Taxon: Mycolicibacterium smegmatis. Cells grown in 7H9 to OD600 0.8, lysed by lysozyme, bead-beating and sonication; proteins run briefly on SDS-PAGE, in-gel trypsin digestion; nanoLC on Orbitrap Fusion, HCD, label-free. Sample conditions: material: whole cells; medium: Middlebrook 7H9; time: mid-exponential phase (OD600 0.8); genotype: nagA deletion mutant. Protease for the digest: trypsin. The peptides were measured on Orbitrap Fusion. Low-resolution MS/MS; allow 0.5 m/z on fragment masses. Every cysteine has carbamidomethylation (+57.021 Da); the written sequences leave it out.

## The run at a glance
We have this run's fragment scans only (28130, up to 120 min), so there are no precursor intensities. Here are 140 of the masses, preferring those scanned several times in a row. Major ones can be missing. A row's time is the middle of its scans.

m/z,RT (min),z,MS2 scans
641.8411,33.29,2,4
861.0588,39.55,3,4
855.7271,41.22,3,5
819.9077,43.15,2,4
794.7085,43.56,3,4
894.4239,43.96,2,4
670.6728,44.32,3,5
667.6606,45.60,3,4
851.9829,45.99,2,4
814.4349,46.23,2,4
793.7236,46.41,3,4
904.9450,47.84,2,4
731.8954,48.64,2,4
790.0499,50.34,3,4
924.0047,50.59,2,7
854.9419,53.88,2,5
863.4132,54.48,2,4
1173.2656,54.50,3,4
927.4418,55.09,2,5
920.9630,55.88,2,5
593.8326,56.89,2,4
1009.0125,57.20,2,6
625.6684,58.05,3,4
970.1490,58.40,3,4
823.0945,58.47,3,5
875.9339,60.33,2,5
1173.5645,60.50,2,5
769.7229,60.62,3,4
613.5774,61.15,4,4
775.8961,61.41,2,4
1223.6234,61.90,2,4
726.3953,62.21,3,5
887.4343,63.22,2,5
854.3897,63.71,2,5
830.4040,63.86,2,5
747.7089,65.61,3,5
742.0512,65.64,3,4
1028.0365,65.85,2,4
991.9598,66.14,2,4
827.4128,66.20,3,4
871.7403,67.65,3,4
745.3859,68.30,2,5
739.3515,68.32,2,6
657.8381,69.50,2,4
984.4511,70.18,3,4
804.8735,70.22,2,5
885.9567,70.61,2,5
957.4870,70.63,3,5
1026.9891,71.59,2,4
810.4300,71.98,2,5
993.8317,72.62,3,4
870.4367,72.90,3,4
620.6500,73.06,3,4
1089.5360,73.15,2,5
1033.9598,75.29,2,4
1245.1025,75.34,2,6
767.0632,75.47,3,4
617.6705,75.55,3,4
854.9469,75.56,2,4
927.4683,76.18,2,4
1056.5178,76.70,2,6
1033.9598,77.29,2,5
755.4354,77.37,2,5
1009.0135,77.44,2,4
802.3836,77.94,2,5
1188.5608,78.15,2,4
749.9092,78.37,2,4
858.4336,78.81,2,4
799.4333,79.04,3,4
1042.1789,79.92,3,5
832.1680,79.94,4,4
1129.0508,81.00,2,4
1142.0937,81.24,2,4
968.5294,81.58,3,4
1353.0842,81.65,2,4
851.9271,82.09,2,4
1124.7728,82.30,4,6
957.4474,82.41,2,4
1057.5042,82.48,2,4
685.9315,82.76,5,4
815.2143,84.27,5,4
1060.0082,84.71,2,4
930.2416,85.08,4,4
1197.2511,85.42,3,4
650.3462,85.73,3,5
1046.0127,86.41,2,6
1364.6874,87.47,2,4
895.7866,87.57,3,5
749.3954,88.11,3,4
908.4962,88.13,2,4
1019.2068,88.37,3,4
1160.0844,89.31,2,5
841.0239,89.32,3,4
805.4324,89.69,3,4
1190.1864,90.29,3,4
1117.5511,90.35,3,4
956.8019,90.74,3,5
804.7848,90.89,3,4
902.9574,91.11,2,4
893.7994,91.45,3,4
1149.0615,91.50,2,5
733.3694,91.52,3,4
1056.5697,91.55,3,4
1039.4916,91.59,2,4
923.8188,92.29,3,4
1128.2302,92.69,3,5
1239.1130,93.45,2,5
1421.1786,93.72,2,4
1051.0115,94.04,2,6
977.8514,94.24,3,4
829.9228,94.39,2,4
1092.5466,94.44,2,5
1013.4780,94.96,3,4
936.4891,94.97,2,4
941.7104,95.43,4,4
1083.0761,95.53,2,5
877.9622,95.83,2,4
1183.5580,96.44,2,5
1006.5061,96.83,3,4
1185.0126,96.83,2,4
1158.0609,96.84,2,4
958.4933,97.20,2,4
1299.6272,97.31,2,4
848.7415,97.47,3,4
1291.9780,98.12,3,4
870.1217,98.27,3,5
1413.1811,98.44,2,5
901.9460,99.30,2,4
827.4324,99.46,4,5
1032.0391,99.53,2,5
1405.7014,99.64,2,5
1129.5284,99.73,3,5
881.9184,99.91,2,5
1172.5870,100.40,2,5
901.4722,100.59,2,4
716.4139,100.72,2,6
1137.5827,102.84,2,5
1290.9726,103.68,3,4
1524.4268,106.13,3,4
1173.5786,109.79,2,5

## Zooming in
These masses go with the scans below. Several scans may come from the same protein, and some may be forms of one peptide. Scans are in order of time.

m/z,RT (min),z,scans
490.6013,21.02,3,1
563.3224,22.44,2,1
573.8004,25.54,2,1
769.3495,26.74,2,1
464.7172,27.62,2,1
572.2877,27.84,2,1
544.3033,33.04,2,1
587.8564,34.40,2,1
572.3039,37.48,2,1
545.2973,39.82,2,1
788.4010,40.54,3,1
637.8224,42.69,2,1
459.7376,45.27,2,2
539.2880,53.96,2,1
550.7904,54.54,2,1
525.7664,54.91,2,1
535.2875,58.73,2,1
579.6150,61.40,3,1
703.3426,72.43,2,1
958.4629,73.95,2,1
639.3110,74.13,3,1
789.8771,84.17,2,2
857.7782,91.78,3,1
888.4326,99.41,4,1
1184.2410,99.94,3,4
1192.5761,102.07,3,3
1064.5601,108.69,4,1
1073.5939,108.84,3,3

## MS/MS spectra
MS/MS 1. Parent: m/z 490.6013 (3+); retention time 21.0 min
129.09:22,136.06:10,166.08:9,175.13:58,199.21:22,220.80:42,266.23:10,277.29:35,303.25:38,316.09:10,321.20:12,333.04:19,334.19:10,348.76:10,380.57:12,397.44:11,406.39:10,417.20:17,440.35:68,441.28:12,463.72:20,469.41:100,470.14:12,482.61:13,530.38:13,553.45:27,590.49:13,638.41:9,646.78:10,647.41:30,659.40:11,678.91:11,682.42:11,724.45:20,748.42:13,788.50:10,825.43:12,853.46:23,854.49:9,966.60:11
Assignments: y1 +R 175.13, y2 +K 303.25, y3 +H 440.35, y3++ 220.80, y4 +L 553.45, y4++ 277.29, y5 +E 682.42, y6++ +E 406.39, y10++ 678.91, b4 530.38, b5 +E 659.40, b6 +E 788.50, y6-H2O++ 397.44, b5-H2O++ 321.20, a2 199.21, y3 13C 441.28
Match: LLRM[Oxidation]EEELHKR
Assignment confidence: near certain, 99%
Source protein: ATP-dependent Clp protease ATP-binding subunit ClpC1 (clpC1, A0R574)

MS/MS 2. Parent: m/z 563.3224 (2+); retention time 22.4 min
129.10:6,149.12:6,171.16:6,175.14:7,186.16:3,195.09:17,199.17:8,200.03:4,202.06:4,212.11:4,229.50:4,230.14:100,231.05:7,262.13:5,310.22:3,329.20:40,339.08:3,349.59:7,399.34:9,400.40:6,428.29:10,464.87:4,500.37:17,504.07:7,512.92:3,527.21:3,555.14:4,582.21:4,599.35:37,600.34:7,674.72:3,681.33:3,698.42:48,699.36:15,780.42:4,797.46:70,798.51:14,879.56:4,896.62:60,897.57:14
Assignments: y1 +R 175.14, y2 +S 262.13, y4 +TH 500.37, y5 +V 599.35, y6 +V 698.42, y7 +V 797.46, y8 +V 896.62, y9++ +Q 512.92, b2 +TQ 230.14, b3 +V 329.20, b4 +V 428.29, b5 +V 527.21, y6-NH3 681.33, y7-NH3 780.42, y8-NH3 879.56, b2-H2O 212.11, a2 202.06, y3 or y7++ 399.34, y5 13C 600.34, y6 13C 699.36, y7 13C 798.51, y8 13C 897.57
Match: TQVVVVTHSR
Assignment confidence: near certain, 99%
Source protein: ATP-binding protein (MSMEI_0984, I7FAX8)

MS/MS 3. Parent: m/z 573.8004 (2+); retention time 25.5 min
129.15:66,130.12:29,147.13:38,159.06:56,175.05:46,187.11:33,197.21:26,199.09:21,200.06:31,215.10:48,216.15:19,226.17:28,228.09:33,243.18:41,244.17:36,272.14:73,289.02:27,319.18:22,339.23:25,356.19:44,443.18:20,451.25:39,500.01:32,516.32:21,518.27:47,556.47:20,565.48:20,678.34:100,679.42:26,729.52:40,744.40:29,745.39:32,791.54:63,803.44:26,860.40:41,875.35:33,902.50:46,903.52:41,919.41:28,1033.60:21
Assignments: y1 +K 147.13, y3 +TA 319.18, y6 +GAA 518.27, y7 +C 678.34, y8 +L 791.54, y9 +Q 919.41, y10 +N 1033.60, b2 +LN 228.09, b3 +Q 356.19, y1-H2O 129.15, y5-H2O 443.18, b3-NH3 339.23, b4-H2O 451.25, a2 or y2-H2O 200.06, y7 13C 679.42
Match: LNQLCGAATAK
Assignment confidence: near certain, 99%
Source protein: Putative maltooligosyltrehalose synthase (MSMEG3192, A4ZHS7)

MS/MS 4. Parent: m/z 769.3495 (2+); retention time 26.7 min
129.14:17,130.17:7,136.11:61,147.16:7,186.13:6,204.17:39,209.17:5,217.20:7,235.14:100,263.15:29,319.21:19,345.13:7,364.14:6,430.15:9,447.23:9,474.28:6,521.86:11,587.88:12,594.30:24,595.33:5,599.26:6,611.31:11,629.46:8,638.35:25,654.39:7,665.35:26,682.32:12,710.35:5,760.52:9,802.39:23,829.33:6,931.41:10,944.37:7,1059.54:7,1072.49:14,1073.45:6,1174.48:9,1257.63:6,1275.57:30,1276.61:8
Assignments: y1 +K 147.16, y2 +G 204.17, y3 +D 319.21, y4 +Q 447.23, y5 +F 594.30, y6 +A 665.35, y7 +H 802.39, y8 +E 931.41, y9 +Q 1059.54, y10 +D 1174.48, y10++ 587.88, y11 +T 1275.57, y11++ 638.35, b2 +YV 263.15, b3 +T 364.14, b8 944.37, y1-H2O 129.14, y2-H2O 186.13, y4-NH3 430.15, y11-H2O 1257.63, y11-H2O++ 629.46, a2 235.14, parent-H2O++ 760.52, y5 13C 595.33, y11 13C 1276.61
Match: YVTDQEHAFQDGK
Assignment confidence: near certain, 99%
Source protein: GH16 domain-containing protein (MSMEI_0629, I7F688)

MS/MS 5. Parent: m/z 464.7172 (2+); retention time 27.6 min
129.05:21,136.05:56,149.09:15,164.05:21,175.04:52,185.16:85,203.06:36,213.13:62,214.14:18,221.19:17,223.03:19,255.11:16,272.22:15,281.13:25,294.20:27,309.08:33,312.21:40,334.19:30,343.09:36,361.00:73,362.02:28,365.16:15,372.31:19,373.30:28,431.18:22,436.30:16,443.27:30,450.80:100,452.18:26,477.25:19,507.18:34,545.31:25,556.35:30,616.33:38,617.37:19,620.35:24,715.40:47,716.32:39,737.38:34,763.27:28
Assignments: no assignments
Match: unknown

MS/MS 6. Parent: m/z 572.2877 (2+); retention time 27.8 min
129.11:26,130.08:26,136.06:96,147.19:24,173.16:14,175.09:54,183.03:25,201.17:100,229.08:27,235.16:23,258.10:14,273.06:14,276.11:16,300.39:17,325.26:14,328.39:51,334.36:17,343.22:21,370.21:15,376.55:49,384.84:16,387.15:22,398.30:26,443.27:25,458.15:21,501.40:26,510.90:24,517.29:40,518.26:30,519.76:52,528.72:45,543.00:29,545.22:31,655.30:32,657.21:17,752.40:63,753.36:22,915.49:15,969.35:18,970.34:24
Assignments: y1 +K 147.19, y2 +E 276.11, y4 +LE 518.26, y5 +H 655.30, y5++ 328.39, y6 +P 752.40, y6++ 376.55, y7 +Y 915.49, y7++ 458.15, b2 +EV 229.08, b6++ 370.21, y1-H2O 129.11, y1-NH3 130.08, y2-H2O 258.10, y3-H2O 387.15, a2 201.17, immonium Y 136.06, y6 13C 753.36
Match: EVYPHLEEK
Assignment confidence: near certain, 99%
Source protein: OsmC-like protein (MSMEG_2421, A0QV23)

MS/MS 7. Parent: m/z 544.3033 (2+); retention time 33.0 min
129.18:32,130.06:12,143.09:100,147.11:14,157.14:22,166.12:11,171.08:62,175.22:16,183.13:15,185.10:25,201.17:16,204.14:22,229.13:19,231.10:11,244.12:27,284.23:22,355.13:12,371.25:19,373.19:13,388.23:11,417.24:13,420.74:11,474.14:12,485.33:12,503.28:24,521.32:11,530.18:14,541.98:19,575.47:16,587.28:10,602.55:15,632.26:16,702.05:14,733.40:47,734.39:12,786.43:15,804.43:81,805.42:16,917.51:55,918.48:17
Assignments: y1 +K 147.11, y3 +QL 388.23, y4 +D 503.28, y5 +E 632.26, y6 +T 733.40, y7 +A 804.43, y8 +I 917.51, b2 +AV 171.08, b3 +I 284.23, b4 +A 355.13, y1-H2O 129.18, y3-NH3 371.25, y7-H2O 786.43, a2 143.09, y6 13C 734.39, y7 13C 805.42, y8 13C 918.48
Match: AVIATEDQLK
Assignment confidence: near certain, 99%
Source protein: ESX-1 secretion-associated protein EspK (MSMEG_0071, A0QNK1)

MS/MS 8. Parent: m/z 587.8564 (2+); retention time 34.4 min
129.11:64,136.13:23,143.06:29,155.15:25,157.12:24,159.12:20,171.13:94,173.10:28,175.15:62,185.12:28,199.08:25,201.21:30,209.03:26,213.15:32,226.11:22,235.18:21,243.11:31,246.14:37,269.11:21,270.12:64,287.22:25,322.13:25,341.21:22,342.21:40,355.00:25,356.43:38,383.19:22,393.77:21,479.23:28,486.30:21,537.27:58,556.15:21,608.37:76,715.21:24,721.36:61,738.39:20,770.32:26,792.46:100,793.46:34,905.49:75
Assignments: y1 +R 175.15, y4 +PQH 537.27, y5 +A 608.37, y6 +I 721.36, y7 +A 792.46, y8 +I 905.49, b2 +AV 171.13, b3 +V 270.12, b4 +I 383.19, y1-H2O 157.12, a2 143.06, y7 13C 793.46
Match: AVVIAIAPQHR
Assignment confidence: near certain, 99%
Source protein: Amine oxidase [flavin-containing] B (MSMEG_2035, A0QU10)

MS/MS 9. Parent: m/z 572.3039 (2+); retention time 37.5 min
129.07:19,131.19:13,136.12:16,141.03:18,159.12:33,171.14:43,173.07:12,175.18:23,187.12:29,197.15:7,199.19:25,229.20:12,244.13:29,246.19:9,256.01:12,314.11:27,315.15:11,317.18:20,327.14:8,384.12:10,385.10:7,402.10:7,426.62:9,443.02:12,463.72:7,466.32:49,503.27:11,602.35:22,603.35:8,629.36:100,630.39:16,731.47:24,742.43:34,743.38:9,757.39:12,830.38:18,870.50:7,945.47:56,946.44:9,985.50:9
Assignments: y1 +R 175.18, y2 +A 246.19, y3 +A 317.18, y5 +AD 503.27, y6 +V 602.35, y7 +E 731.47, y8 +V 830.38, y9 +D 945.47, b2 +VV 199.19, b3 +D 314.11, y2-NH3 229.20, a2 171.14, a9 870.50, y6 13C 603.35, y9 13C 946.44
Match: VVDVEVADAAR
Assignment confidence: near certain, 99%
Source protein: Mitomycin antibiotics/polyketide fumonisin biosynthesis protein (MSMEG_1419, A0QSB4)

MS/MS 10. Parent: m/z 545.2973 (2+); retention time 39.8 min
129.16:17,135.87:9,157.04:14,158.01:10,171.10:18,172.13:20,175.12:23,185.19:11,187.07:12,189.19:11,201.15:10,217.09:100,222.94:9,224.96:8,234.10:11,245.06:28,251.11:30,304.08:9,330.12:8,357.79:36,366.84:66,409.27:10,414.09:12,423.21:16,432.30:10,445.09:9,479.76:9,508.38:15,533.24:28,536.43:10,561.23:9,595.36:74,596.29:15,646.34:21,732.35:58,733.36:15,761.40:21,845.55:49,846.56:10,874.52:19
Assignments: y1 +R 175.12, y3 +SF 409.27, y4 +V 508.38, y5 +S 595.36, y6 +H 732.35, y6++ 366.84, y7 +L 845.55, y7++ 423.21, y8++ +I 479.76, b2 +MI 245.06, y1-H2O 157.04, y2-H2O 304.08, a2 217.09, a3 330.12, parent-H2O++ 536.43, y5 13C 596.29, y6 13C 733.36, y7 13C 846.56
Match: MILHSVSFR
Assignment confidence: near certain, 99%
Source protein: Stress responsive A/B barrel domain protein (MSMEI_1964, I7FA61)

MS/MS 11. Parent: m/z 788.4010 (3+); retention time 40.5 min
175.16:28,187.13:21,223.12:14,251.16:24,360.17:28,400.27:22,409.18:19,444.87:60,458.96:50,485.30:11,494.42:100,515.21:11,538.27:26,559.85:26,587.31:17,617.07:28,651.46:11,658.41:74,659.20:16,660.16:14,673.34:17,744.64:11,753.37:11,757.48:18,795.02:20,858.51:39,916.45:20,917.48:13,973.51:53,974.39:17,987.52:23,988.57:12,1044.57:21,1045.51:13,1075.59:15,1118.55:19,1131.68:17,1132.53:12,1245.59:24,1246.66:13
Assignments: y1 +R 175.16, y3 +GQ 360.17, y5 +QV 587.31, y6 +A 658.41, y7 +V 757.48, y8 +T 858.51, y9 +D 973.51, y10 +A 1044.57, y11 +S 1131.68, y12 +N 1245.59, b2 +HL 251.16, b6 673.34, b8++ +SG 409.18, b9 +V 916.45, b9++ 458.96, b10 +A 987.52, b10++ 494.42, b11 +M 1118.55, b11++ 559.85, b12++ +N 617.07, b15++ +SAD 753.37, b13-H2O++ 651.46, b16-H2O++ 795.02, a2 223.12, b9 13C 917.48, y9 13C 974.39, b10 13C 988.57, y10 13C 1045.51, y11 13C 1132.53, y12 13C 1246.66
Match: HLLAHTSGVAMNSADTVAQVGQR
Assignment confidence: near certain, 99%
Source protein: Beta-lactamase (MSMEI_4237, I7FPQ1)

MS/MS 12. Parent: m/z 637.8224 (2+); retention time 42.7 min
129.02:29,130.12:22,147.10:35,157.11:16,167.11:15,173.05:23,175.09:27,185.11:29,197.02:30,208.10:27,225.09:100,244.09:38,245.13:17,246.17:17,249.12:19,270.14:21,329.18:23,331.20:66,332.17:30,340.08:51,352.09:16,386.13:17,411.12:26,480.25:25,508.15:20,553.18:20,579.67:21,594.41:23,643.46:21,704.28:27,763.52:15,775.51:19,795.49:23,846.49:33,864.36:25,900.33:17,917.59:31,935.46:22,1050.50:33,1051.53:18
Assignments: y1 +K 147.10, y2 +V 246.17, y4 +SF 480.25, y9 935.46, y10 +D 1050.50, y11++ +H 594.41, b2 +SH 225.09, b3 +D 340.08, b4 +A 411.12, b6 +AA 553.18, y1-H2O 129.02, a2 197.02, y8 or b9-H2O 864.36, y10 13C 1051.53
Match: SHDAAALESFVK
Assignment confidence: near certain, 99%
Source protein: Steroid Delta-isomerase (MSMEI_5120, I7GF19)

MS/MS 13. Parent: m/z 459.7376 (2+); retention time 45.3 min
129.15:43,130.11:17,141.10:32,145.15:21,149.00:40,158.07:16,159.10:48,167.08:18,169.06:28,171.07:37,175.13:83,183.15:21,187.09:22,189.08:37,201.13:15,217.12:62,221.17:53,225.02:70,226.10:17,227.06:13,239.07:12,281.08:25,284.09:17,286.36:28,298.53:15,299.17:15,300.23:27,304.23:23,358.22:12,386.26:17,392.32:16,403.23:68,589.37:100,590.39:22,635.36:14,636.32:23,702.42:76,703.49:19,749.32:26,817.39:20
Assignments: y1 +R 175.13, y2 +E 304.23, y3 +V 403.23, y4 +W 589.37, y5 +L 702.42, y6 +D 817.39, b2 +TD 217.12, y1-NH3 158.07, y3-NH3 386.26, a2 189.08, immonium W 159.10, y4 13C 590.39, y5 13C 703.49
Match: TDLWVER
Assignment confidence: near certain, 99%
Source protein: OsmC-like protein (MSMEG_2421, A0QV23)

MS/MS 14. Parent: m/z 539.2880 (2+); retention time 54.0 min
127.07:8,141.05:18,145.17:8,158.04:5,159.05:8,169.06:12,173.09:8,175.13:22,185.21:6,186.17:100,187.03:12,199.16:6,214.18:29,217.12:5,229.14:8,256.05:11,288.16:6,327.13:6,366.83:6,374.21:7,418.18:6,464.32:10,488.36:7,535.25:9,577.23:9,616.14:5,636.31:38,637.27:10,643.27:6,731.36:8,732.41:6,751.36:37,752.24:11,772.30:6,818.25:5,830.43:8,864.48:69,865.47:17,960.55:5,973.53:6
Assignments: y1 +R 175.13, y4 +FAA 464.32, y5 +A 535.25, y6 +T 636.31, y7 +D 751.36, y8 +I 864.48, b2 +NV 214.18, b3 +I 327.13, y1-NH3 158.04, y2-NH3 229.14, a2 186.17, y6 13C 637.27, y7 13C 752.24, y8 13C 865.47
Match: NVIDTAFAAR
Assignment confidence: near certain, 99%
Source protein: Glucosamine-6-phosphate deaminase (nagB, A0QU88)

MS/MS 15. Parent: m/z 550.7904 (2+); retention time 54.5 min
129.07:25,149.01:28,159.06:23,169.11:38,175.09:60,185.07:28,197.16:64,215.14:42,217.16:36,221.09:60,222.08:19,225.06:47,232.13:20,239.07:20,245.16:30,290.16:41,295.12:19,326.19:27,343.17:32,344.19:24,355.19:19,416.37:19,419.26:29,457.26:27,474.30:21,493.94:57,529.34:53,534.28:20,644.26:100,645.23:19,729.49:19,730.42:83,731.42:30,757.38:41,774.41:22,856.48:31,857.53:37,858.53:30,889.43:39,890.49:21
Assignments: y1 +R 175.09, y2 +D 290.16, y6 644.26, y7 +L 757.38, y8 +V 856.48, b2 +FP 245.16, b3 +V 344.19, b4 +L 457.26, b3-H2O 326.19, a2 217.16, y6 13C 645.23
Match: FPVLPAADDR
Assignment confidence: near certain, 99%
Source protein: Mitomycin antibiotics/polyketide fumonisin biosynthesis protein (MSMEG_1419, A0QSB4)

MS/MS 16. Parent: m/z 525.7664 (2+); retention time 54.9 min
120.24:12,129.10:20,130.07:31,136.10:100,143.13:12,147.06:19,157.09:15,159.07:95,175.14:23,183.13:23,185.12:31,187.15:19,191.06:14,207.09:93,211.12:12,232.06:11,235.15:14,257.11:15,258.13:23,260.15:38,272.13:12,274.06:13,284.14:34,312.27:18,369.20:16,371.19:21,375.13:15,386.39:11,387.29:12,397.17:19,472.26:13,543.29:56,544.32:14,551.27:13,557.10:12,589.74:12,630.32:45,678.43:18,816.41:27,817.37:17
Assignments: y1 +K 147.06, y2 +I 260.15, y3 +D 375.13, y5 +PA 543.29, y5++ 272.13, y6 +S 630.32, y7 +W 816.41, b2 +AY 235.15, y1-H2O 129.10, y1-NH3 130.07, a2 207.09, immonium Y 136.10, immonium W 159.07, y5 13C 544.32, y7 13C 817.37
Match: AYWSPADIK
Assignment confidence: near certain, 99%
Source protein: Steroid Delta-isomerase (MSMEI_5120, I7GF19)

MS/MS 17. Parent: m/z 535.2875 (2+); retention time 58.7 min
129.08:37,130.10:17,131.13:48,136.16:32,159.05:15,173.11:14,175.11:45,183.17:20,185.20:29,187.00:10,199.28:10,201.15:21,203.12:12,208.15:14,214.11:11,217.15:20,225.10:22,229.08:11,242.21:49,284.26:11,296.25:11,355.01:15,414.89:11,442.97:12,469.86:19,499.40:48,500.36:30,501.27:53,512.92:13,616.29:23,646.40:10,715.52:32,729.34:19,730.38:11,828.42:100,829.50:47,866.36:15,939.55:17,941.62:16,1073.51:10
Assignments: y1 +R 175.11, y3 +YY 501.27, y4 +D 616.29, y5 +V 715.52, y6 +L 828.42, y6++ 414.89, b2 +LQ 242.21, y7-NH3 939.55, y7-H2O++ 469.86, b2-NH3 225.10, a2 214.11, immonium Y 136.16, y6 13C 829.50
Match: LQLVDYYR
Assignment confidence: near certain, 99%
Source protein: Glucosamine-6-phosphate deaminase (nagB, A0QU88)

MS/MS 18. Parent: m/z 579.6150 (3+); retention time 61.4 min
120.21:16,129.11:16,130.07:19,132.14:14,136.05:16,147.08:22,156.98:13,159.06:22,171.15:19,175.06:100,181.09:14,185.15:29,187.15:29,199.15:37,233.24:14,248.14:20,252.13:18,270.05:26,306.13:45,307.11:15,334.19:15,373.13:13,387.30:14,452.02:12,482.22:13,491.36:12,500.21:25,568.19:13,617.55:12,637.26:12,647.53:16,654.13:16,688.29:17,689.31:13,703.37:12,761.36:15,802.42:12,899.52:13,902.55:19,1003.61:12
Assignments: y1 +K 147.08, y2 +T 248.14, y4 +HD 500.21, y6 +ST 688.29, y8 +TL 902.55, y8++ 452.02, y9 +T 1003.61, y12++ +TAM 654.13, b2 +FW 334.19, y1-H2O 129.11, y1-NH3 130.07, y4-H2O 482.22, a2 306.13, immonium W 159.06
Match: FWPTAMTTLSTHDTK
Assignment confidence: near certain, 99%
Source protein: Putative maltooligosyltrehalose synthase (MSMEG3192, A4ZHS7)

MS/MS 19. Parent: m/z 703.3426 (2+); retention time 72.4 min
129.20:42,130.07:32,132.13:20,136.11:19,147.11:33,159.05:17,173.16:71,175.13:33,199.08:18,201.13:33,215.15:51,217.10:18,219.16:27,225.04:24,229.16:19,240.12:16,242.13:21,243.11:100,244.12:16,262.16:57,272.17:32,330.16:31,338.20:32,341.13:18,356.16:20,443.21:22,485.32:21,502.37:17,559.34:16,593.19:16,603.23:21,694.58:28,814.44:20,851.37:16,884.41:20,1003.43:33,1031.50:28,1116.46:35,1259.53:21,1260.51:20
Assignments: y1 +K 147.11, b2 +MS 219.16, b3 +H 356.16, b12 1259.53, y1-H2O 129.20, y2-NH3 229.16, b2-H2O 201.13, b3-H2O 338.20, a4 443.21, parent-H2O++ 694.58, b12 13C 1260.51
Match: MSHDAAALESFVK
Assignment confidence: very likely, 90%
Source protein: Steroid Delta-isomerase (MSMEI_5120, I7GF19)

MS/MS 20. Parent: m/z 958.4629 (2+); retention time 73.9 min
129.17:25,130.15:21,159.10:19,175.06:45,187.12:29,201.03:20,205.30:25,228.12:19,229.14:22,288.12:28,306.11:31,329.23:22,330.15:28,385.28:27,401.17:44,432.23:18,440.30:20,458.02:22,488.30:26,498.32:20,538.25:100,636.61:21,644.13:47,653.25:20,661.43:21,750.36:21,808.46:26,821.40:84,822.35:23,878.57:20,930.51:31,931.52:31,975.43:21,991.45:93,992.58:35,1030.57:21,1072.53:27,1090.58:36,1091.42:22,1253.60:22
Assignments: y1 +R 175.06, y3 +PE 401.17, y4 +H 538.25, y5 +D 653.25, y7 +PA 821.40, y9 +GL 991.45, y10 +V 1090.58, y11 +Y 1253.60, b3 +GFT 306.11, y10-H2O 1072.53, b2-H2O 187.12, b3-H2O 288.12, b7-H2O 808.46, y7 13C 822.35, y9 13C 992.58, y10 13C 1091.42
Match: GFTLDEYVGLPADHPER
Assignment confidence: near certain, 99%
Source protein: Glucosamine-6-phosphate deaminase (nagB, A0QU88)

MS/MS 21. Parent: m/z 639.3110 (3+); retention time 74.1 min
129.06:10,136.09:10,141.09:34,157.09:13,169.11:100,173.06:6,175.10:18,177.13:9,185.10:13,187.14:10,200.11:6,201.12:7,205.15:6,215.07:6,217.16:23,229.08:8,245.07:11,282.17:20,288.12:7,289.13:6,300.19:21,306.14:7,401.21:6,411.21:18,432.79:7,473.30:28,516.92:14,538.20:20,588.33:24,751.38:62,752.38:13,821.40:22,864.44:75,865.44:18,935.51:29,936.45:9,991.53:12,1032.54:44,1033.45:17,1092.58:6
The same neutral mass as scan 20, in a different charge state and at about the same time. Recurring here: that scan's b3, y1, y4, y7 and y9.
Assignments: y1 +R 175.10, y3++ +PE 201.12, y4 +H 538.20, y7 +PAD 821.40, y7++ 411.21, y9 +GL 991.53, b2 +GF 205.15, b3 +T 306.14, y1-H2O 157.09, b2-H2O 187.14, b3-H2O 288.12, a2 177.13, immonium Y 136.09
Match: GFTLDEYVGLPADHPER
Assignment confidence: very likely, 90%
Source protein: Glucosamine-6-phosphate deaminase (nagB, A0QU88)

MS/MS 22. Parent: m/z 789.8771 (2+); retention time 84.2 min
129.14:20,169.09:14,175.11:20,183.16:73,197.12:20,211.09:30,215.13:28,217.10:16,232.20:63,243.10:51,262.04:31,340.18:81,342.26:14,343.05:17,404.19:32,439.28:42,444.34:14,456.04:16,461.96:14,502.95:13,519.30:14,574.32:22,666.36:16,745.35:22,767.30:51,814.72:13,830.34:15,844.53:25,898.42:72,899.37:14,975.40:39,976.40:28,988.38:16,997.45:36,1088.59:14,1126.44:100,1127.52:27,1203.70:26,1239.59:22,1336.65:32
Assignments: y1 +R 175.11, y2 +G 232.20, y4 +GD 404.19, y5 +D 519.30, y6 +F 666.36, y7 +T 767.30, y8 +M 898.42, y9 +V 997.45, y10 +E 1126.44, y11 +I 1239.59, y12 +P 1336.65, b2 +IE 243.10, b3 +P 340.18, a2 or y2-NH3 215.13, y8 13C 899.37, y10 13C 1127.52
Match: IEPIEVMTFDGDGR
Assignment confidence: near certain, 99%
Source protein: Steroid Delta-isomerase (MSMEI_5120, I7GF19)

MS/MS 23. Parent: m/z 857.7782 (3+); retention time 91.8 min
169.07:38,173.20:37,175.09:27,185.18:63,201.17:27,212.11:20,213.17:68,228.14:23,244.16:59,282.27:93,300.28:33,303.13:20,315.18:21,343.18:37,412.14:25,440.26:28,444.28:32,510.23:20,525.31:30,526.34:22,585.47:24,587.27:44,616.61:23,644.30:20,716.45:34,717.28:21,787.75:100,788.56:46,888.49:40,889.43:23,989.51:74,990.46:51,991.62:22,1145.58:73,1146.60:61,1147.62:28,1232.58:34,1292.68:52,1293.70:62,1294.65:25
Assignments: y1 +R 175.09, y2 +Q 303.13, y3 +H 440.26, y4 +F 587.27, y5 +E 716.45, y7 +TA 888.49, y8 +T 989.51, y10 +GV 1145.58, y11 +F 1292.68, y14++ +PAL 787.75, y14+++ 525.31, b2 +LV 213.17, b3 +S 300.28, b5-NH3 510.23, a2 185.18, y7 13C 889.43, y8 13C 990.46, y10 13C 1146.60
Match: LVSLNEVGGEPALFGVTTAEFHQR
Assignment confidence: near certain, 99%
Source protein: Putative maltooligosyltrehalose synthase (MSMEG3192, A4ZHS7)

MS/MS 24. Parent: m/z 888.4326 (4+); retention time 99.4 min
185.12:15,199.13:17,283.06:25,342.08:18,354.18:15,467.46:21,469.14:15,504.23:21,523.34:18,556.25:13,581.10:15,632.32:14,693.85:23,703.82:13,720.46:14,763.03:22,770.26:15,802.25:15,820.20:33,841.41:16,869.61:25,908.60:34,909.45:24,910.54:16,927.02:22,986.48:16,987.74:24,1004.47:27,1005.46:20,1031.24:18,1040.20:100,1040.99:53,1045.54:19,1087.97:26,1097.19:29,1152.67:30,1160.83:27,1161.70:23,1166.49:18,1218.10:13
Assignments: y4 504.23, y8 908.60, y9 +H 1045.54, y9++ 523.34, y10++ +D 581.10, y15++ 869.61, y16++ +D 927.02, y18++ +PE 1040.20, y18+++ 693.85, y19++ +N 1097.19, b8 820.20, b9++ +I 467.46, b10 +A 1004.47, y19-H2O++ 1087.97, b3-H2O 283.06, b4-H2O 354.18, b5-H2O 469.14, b6-H2O 632.32, b8-H2O 802.25, b10-H2O 986.48, y10 or y20++ 1160.83, y8 13C 909.45, b10 13C 1005.46
Match: EGNADYAVIALLQNPEDVDTYVDHPAHVELSR
Assignment confidence: very likely, 90%
Source protein: Stress responsive A/B barrel domain protein (MSMEI_1964, I7FA61)

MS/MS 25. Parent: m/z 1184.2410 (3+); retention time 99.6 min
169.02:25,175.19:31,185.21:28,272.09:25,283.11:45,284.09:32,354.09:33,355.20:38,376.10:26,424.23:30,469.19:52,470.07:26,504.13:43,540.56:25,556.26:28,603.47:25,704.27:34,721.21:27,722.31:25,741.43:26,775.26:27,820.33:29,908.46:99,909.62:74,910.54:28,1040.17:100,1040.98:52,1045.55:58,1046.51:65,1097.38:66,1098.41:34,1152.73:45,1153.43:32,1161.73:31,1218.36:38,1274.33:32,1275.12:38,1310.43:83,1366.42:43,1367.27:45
The same neutral mass as scan 24, in a different charge state and at about the same time. Recurring here: that scan's b8, y4, y8, y9 and y18++.
Assignments: y1 +R 175.19, y4 +ELS 504.13, y5 +V 603.47, y8 +PAH 908.46, y9 +H 1045.55, y18++ 1040.17, y22++ 1274.33, y24++ +IA 1366.42, b7 721.21, b8 +V 820.33, b2-H2O 169.02, b3-H2O 283.11, b4-H2O 354.09, b5-H2O 469.19, b7-NH3 704.27, y19++ or b30+++ 1097.38, y8 13C 909.62
Match: EGNADYAVIALLQNPEDVDTYVDHPAHVELSR
Assignment confidence: very likely, 90%
Source protein: Stress responsive A/B barrel domain protein (MSMEI_1964, I7FA61)

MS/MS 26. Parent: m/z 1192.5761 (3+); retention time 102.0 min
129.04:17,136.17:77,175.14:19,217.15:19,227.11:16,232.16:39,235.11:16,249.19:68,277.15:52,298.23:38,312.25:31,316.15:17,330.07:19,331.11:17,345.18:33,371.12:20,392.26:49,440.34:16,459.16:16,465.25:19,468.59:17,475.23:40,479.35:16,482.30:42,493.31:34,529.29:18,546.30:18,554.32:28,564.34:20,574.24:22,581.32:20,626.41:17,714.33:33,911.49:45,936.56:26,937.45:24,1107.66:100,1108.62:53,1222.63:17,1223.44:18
Assignments: y1 +R 175.14, y2 +G 232.16, y3 +I 345.18, y4 +H 482.30, y5 +V 581.32, y9 911.49, y11 +PV 1107.66, y11++ 554.32, y12 +D 1222.63, b2 +YL 277.15, b3 +D 392.26, b4 +T 493.31, b4-H2O 475.23, b5-H2O 574.24, a2 249.19, y4-NH3 or a4 465.25, y5-NH3 or a5 564.34, immonium Y 136.17, y11 13C 1108.62
Match: YLDTVAGGSAADIAALYADDATVEDPVGSGEVHIGR
Assignment confidence: very likely, 90%
Source protein: Steroid Delta-isomerase (MSMEI_5120, I7GF19)

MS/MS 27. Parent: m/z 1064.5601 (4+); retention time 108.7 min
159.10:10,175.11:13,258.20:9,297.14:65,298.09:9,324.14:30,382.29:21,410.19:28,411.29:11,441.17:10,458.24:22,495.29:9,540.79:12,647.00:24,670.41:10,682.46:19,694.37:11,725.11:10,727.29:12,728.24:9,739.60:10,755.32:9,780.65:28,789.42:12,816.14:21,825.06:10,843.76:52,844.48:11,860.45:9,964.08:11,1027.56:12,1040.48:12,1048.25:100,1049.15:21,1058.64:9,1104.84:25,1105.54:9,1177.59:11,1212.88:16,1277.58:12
Assignments: y1 +R 175.11, y4 +LGL 458.24, y6 +PD 670.41, y7 +G 727.29, y9 +HY 1027.56, y11 +SY 1277.58, y15++ 843.76, y17++ +QI 964.08, y19++ +PA 1048.25, y20++ +L 1104.84, b2 +WH 324.14, b10 1177.59, b11++ +D 647.00, b12++ +A 682.46, b14++ +LT 789.42, b15++ +A 825.06, b16++ +A 860.45, immonium W 159.10
Match: WHPEVTAEQVDALTAALSQLPAQIPVLVSYHYGPDLGLR
Assignment confidence: very likely, 90%
Source protein: Stress responsive A/B barrel domain protein (MSMEI_1964, I7FA61)

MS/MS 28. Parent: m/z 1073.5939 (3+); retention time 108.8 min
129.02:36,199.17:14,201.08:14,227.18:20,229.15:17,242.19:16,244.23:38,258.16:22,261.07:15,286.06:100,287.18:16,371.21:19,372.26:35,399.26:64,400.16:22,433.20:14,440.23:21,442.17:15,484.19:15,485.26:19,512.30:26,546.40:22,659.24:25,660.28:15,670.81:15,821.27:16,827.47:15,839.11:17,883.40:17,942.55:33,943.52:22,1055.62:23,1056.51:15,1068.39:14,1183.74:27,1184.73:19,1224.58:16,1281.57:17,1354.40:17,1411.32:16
Assignments: y2 +PK 244.23, y3 +K 372.26, y4 +L 485.26, y8 827.47, y9 +D 942.55, y10 +I 1055.62, y12 +GA 1183.74, y25++ 1224.58, y27++ +FI 1354.40, b3 +GDI 286.06, b4 +I 399.26, b5 +L 512.30, b6 +F 659.24, b17++ 883.40, y1-H2O 129.02, y2-NH3 227.18, a3 258.16, a4 371.21, b4 13C 400.16, y9 13C 943.52, y10 13C 1056.51, y12 13C 1184.73
Match: GDIILFIDELHTLVGAGAAEGAIDAASILKPK
Assignment confidence: very likely, 90%
Source protein: ATP-dependent Clp protease ATP-binding subunit ClpC1 (clpC1, A0R574)

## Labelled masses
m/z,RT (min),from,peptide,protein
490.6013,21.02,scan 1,LLRM[Oxidation]EEELHKR,clpC1
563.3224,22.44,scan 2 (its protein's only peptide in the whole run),TQVVVVTHSR,ATP-binding protein (I7FAX8) (rests on one peptide)
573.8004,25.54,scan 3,LNQLCGAATAK,Putative maltooligosyltrehalose synthase (A4ZHS7)
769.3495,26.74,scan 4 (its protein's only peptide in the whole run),YVTDQEHAFQDGK,GH16 domain-containing protein (I7F688) (rests on one peptide)
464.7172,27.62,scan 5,unknown,-
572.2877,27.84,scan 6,EVYPHLEEK,OsmC-like protein (A0QV23)
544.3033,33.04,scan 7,AVIATEDQLK,ESX-1 secretion-associated protein EspK (A0QNK1)
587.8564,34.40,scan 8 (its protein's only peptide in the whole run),AVVIAIAPQHR,Amine oxidase [flavin-containing] B (A0QU10) (rests on one peptide)
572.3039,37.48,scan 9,VVDVEVADAAR,Mitomycin antibiotics/polyketide fumonisin biosynthesis protein (A0QSB4)
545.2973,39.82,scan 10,MILHSVSFR,Stress responsive A/B barrel domain protein (I7FA61)
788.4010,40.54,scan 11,HLLAHTSGVAMNSADTVAQVGQR,Beta-lactamase (I7FPQ1)
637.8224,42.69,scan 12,SHDAAALESFVK,Steroid Delta-isomerase (I7GF19)
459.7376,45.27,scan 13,TDLWVER,OsmC-like protein (A0QV23)
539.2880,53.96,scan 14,NVIDTAFAAR,nagB
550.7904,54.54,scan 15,FPVLPAADDR,Mitomycin antibiotics/polyketide fumonisin biosynthesis protein (A0QSB4)
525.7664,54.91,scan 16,AYWSPADIK,Steroid Delta-isomerase (I7GF19)
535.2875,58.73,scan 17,LQLVDYYR,nagB
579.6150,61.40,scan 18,FWPTAMTTLSTHDTK,Putative maltooligosyltrehalose synthase (A4ZHS7)
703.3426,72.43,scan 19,MSHDAAALESFVK,Steroid Delta-isomerase (I7GF19)
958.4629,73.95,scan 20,GFTLDEYVGLPADHPER,nagB
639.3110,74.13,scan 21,GFTLDEYVGLPADHPER,nagB
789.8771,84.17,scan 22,IEPIEVMTFDGDGR,Steroid Delta-isomerase (I7GF19)
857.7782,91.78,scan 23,LVSLNEVGGEPALFGVTTAEFHQR,Putative maltooligosyltrehalose synthase (A4ZHS7)
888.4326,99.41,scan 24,EGNADYAVIALLQNPEDVDTYVDHPAHVELSR,Stress responsive A/B barrel domain protein (I7FA61)
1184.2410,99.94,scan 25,EGNADYAVIALLQNPEDVDTYVDHPAHVELSR,Stress responsive A/B barrel domain protein (I7FA61)
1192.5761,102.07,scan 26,YLDTVAGGSAADIAALYADDATVEDPVGSGEVHIGR,Steroid Delta-isomerase (I7GF19)
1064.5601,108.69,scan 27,WHPEVTAEQVDALTAALSQLPAQIPVLVSYHYGPDLGLR,Stress responsive A/B barrel domain protein (I7FA61)
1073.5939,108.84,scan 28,GDIILFIDELHTLVGAGAAEGAIDAASILKPK,clpC1

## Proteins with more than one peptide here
- Scans 1 and 28: 2 peptides of ATP-dependent Clp protease ATP-binding subunit ClpC1 (clpC1, A0R574). These scans cover residues 280-311 and 507-517 of its 848 residues.
- Scans 3, 18 and 23: 3 peptides of Putative maltooligosyltrehalose synthase (MSMEG3192, A4ZHS7). These scans cover residues 413-423, 436-459 and 466-480 of its 758 residues.
- Scans 6 and 13: 2 peptides of OsmC-like protein (MSMEG_2421, A0QV23). These scans cover residues 2-8 and 80-88 of its 139 residues.
- Scans 9 and 15: 2 peptides of Mitomycin antibiotics/polyketide fumonisin biosynthesis protein (MSMEG_1419, A0QSB4). These scans cover residues 16-26 and 92-101 of its 236 residues.
- Scans 10, 24, 25 and 27: 3 peptides of Stress responsive A/B barrel domain protein (MSMEI_1964, I7FA61). These scans cover residues 1-80 of its 105 residues.
- Scans 12, 16, 19, 22 and 26: 5 peptides of Steroid Delta-isomerase (MSMEI_5120, I7GF19). These scans cover residues 1-13, 15-50, 95-108 and 114-122 of its 124 residues.
- Scans 14, 17, 20 and 21: 3 peptides of Glucosamine-6-phosphate deaminase (nagB, A0QU88). These scans cover residues 63-79, 82-91 and 242-249 of its 261 residues.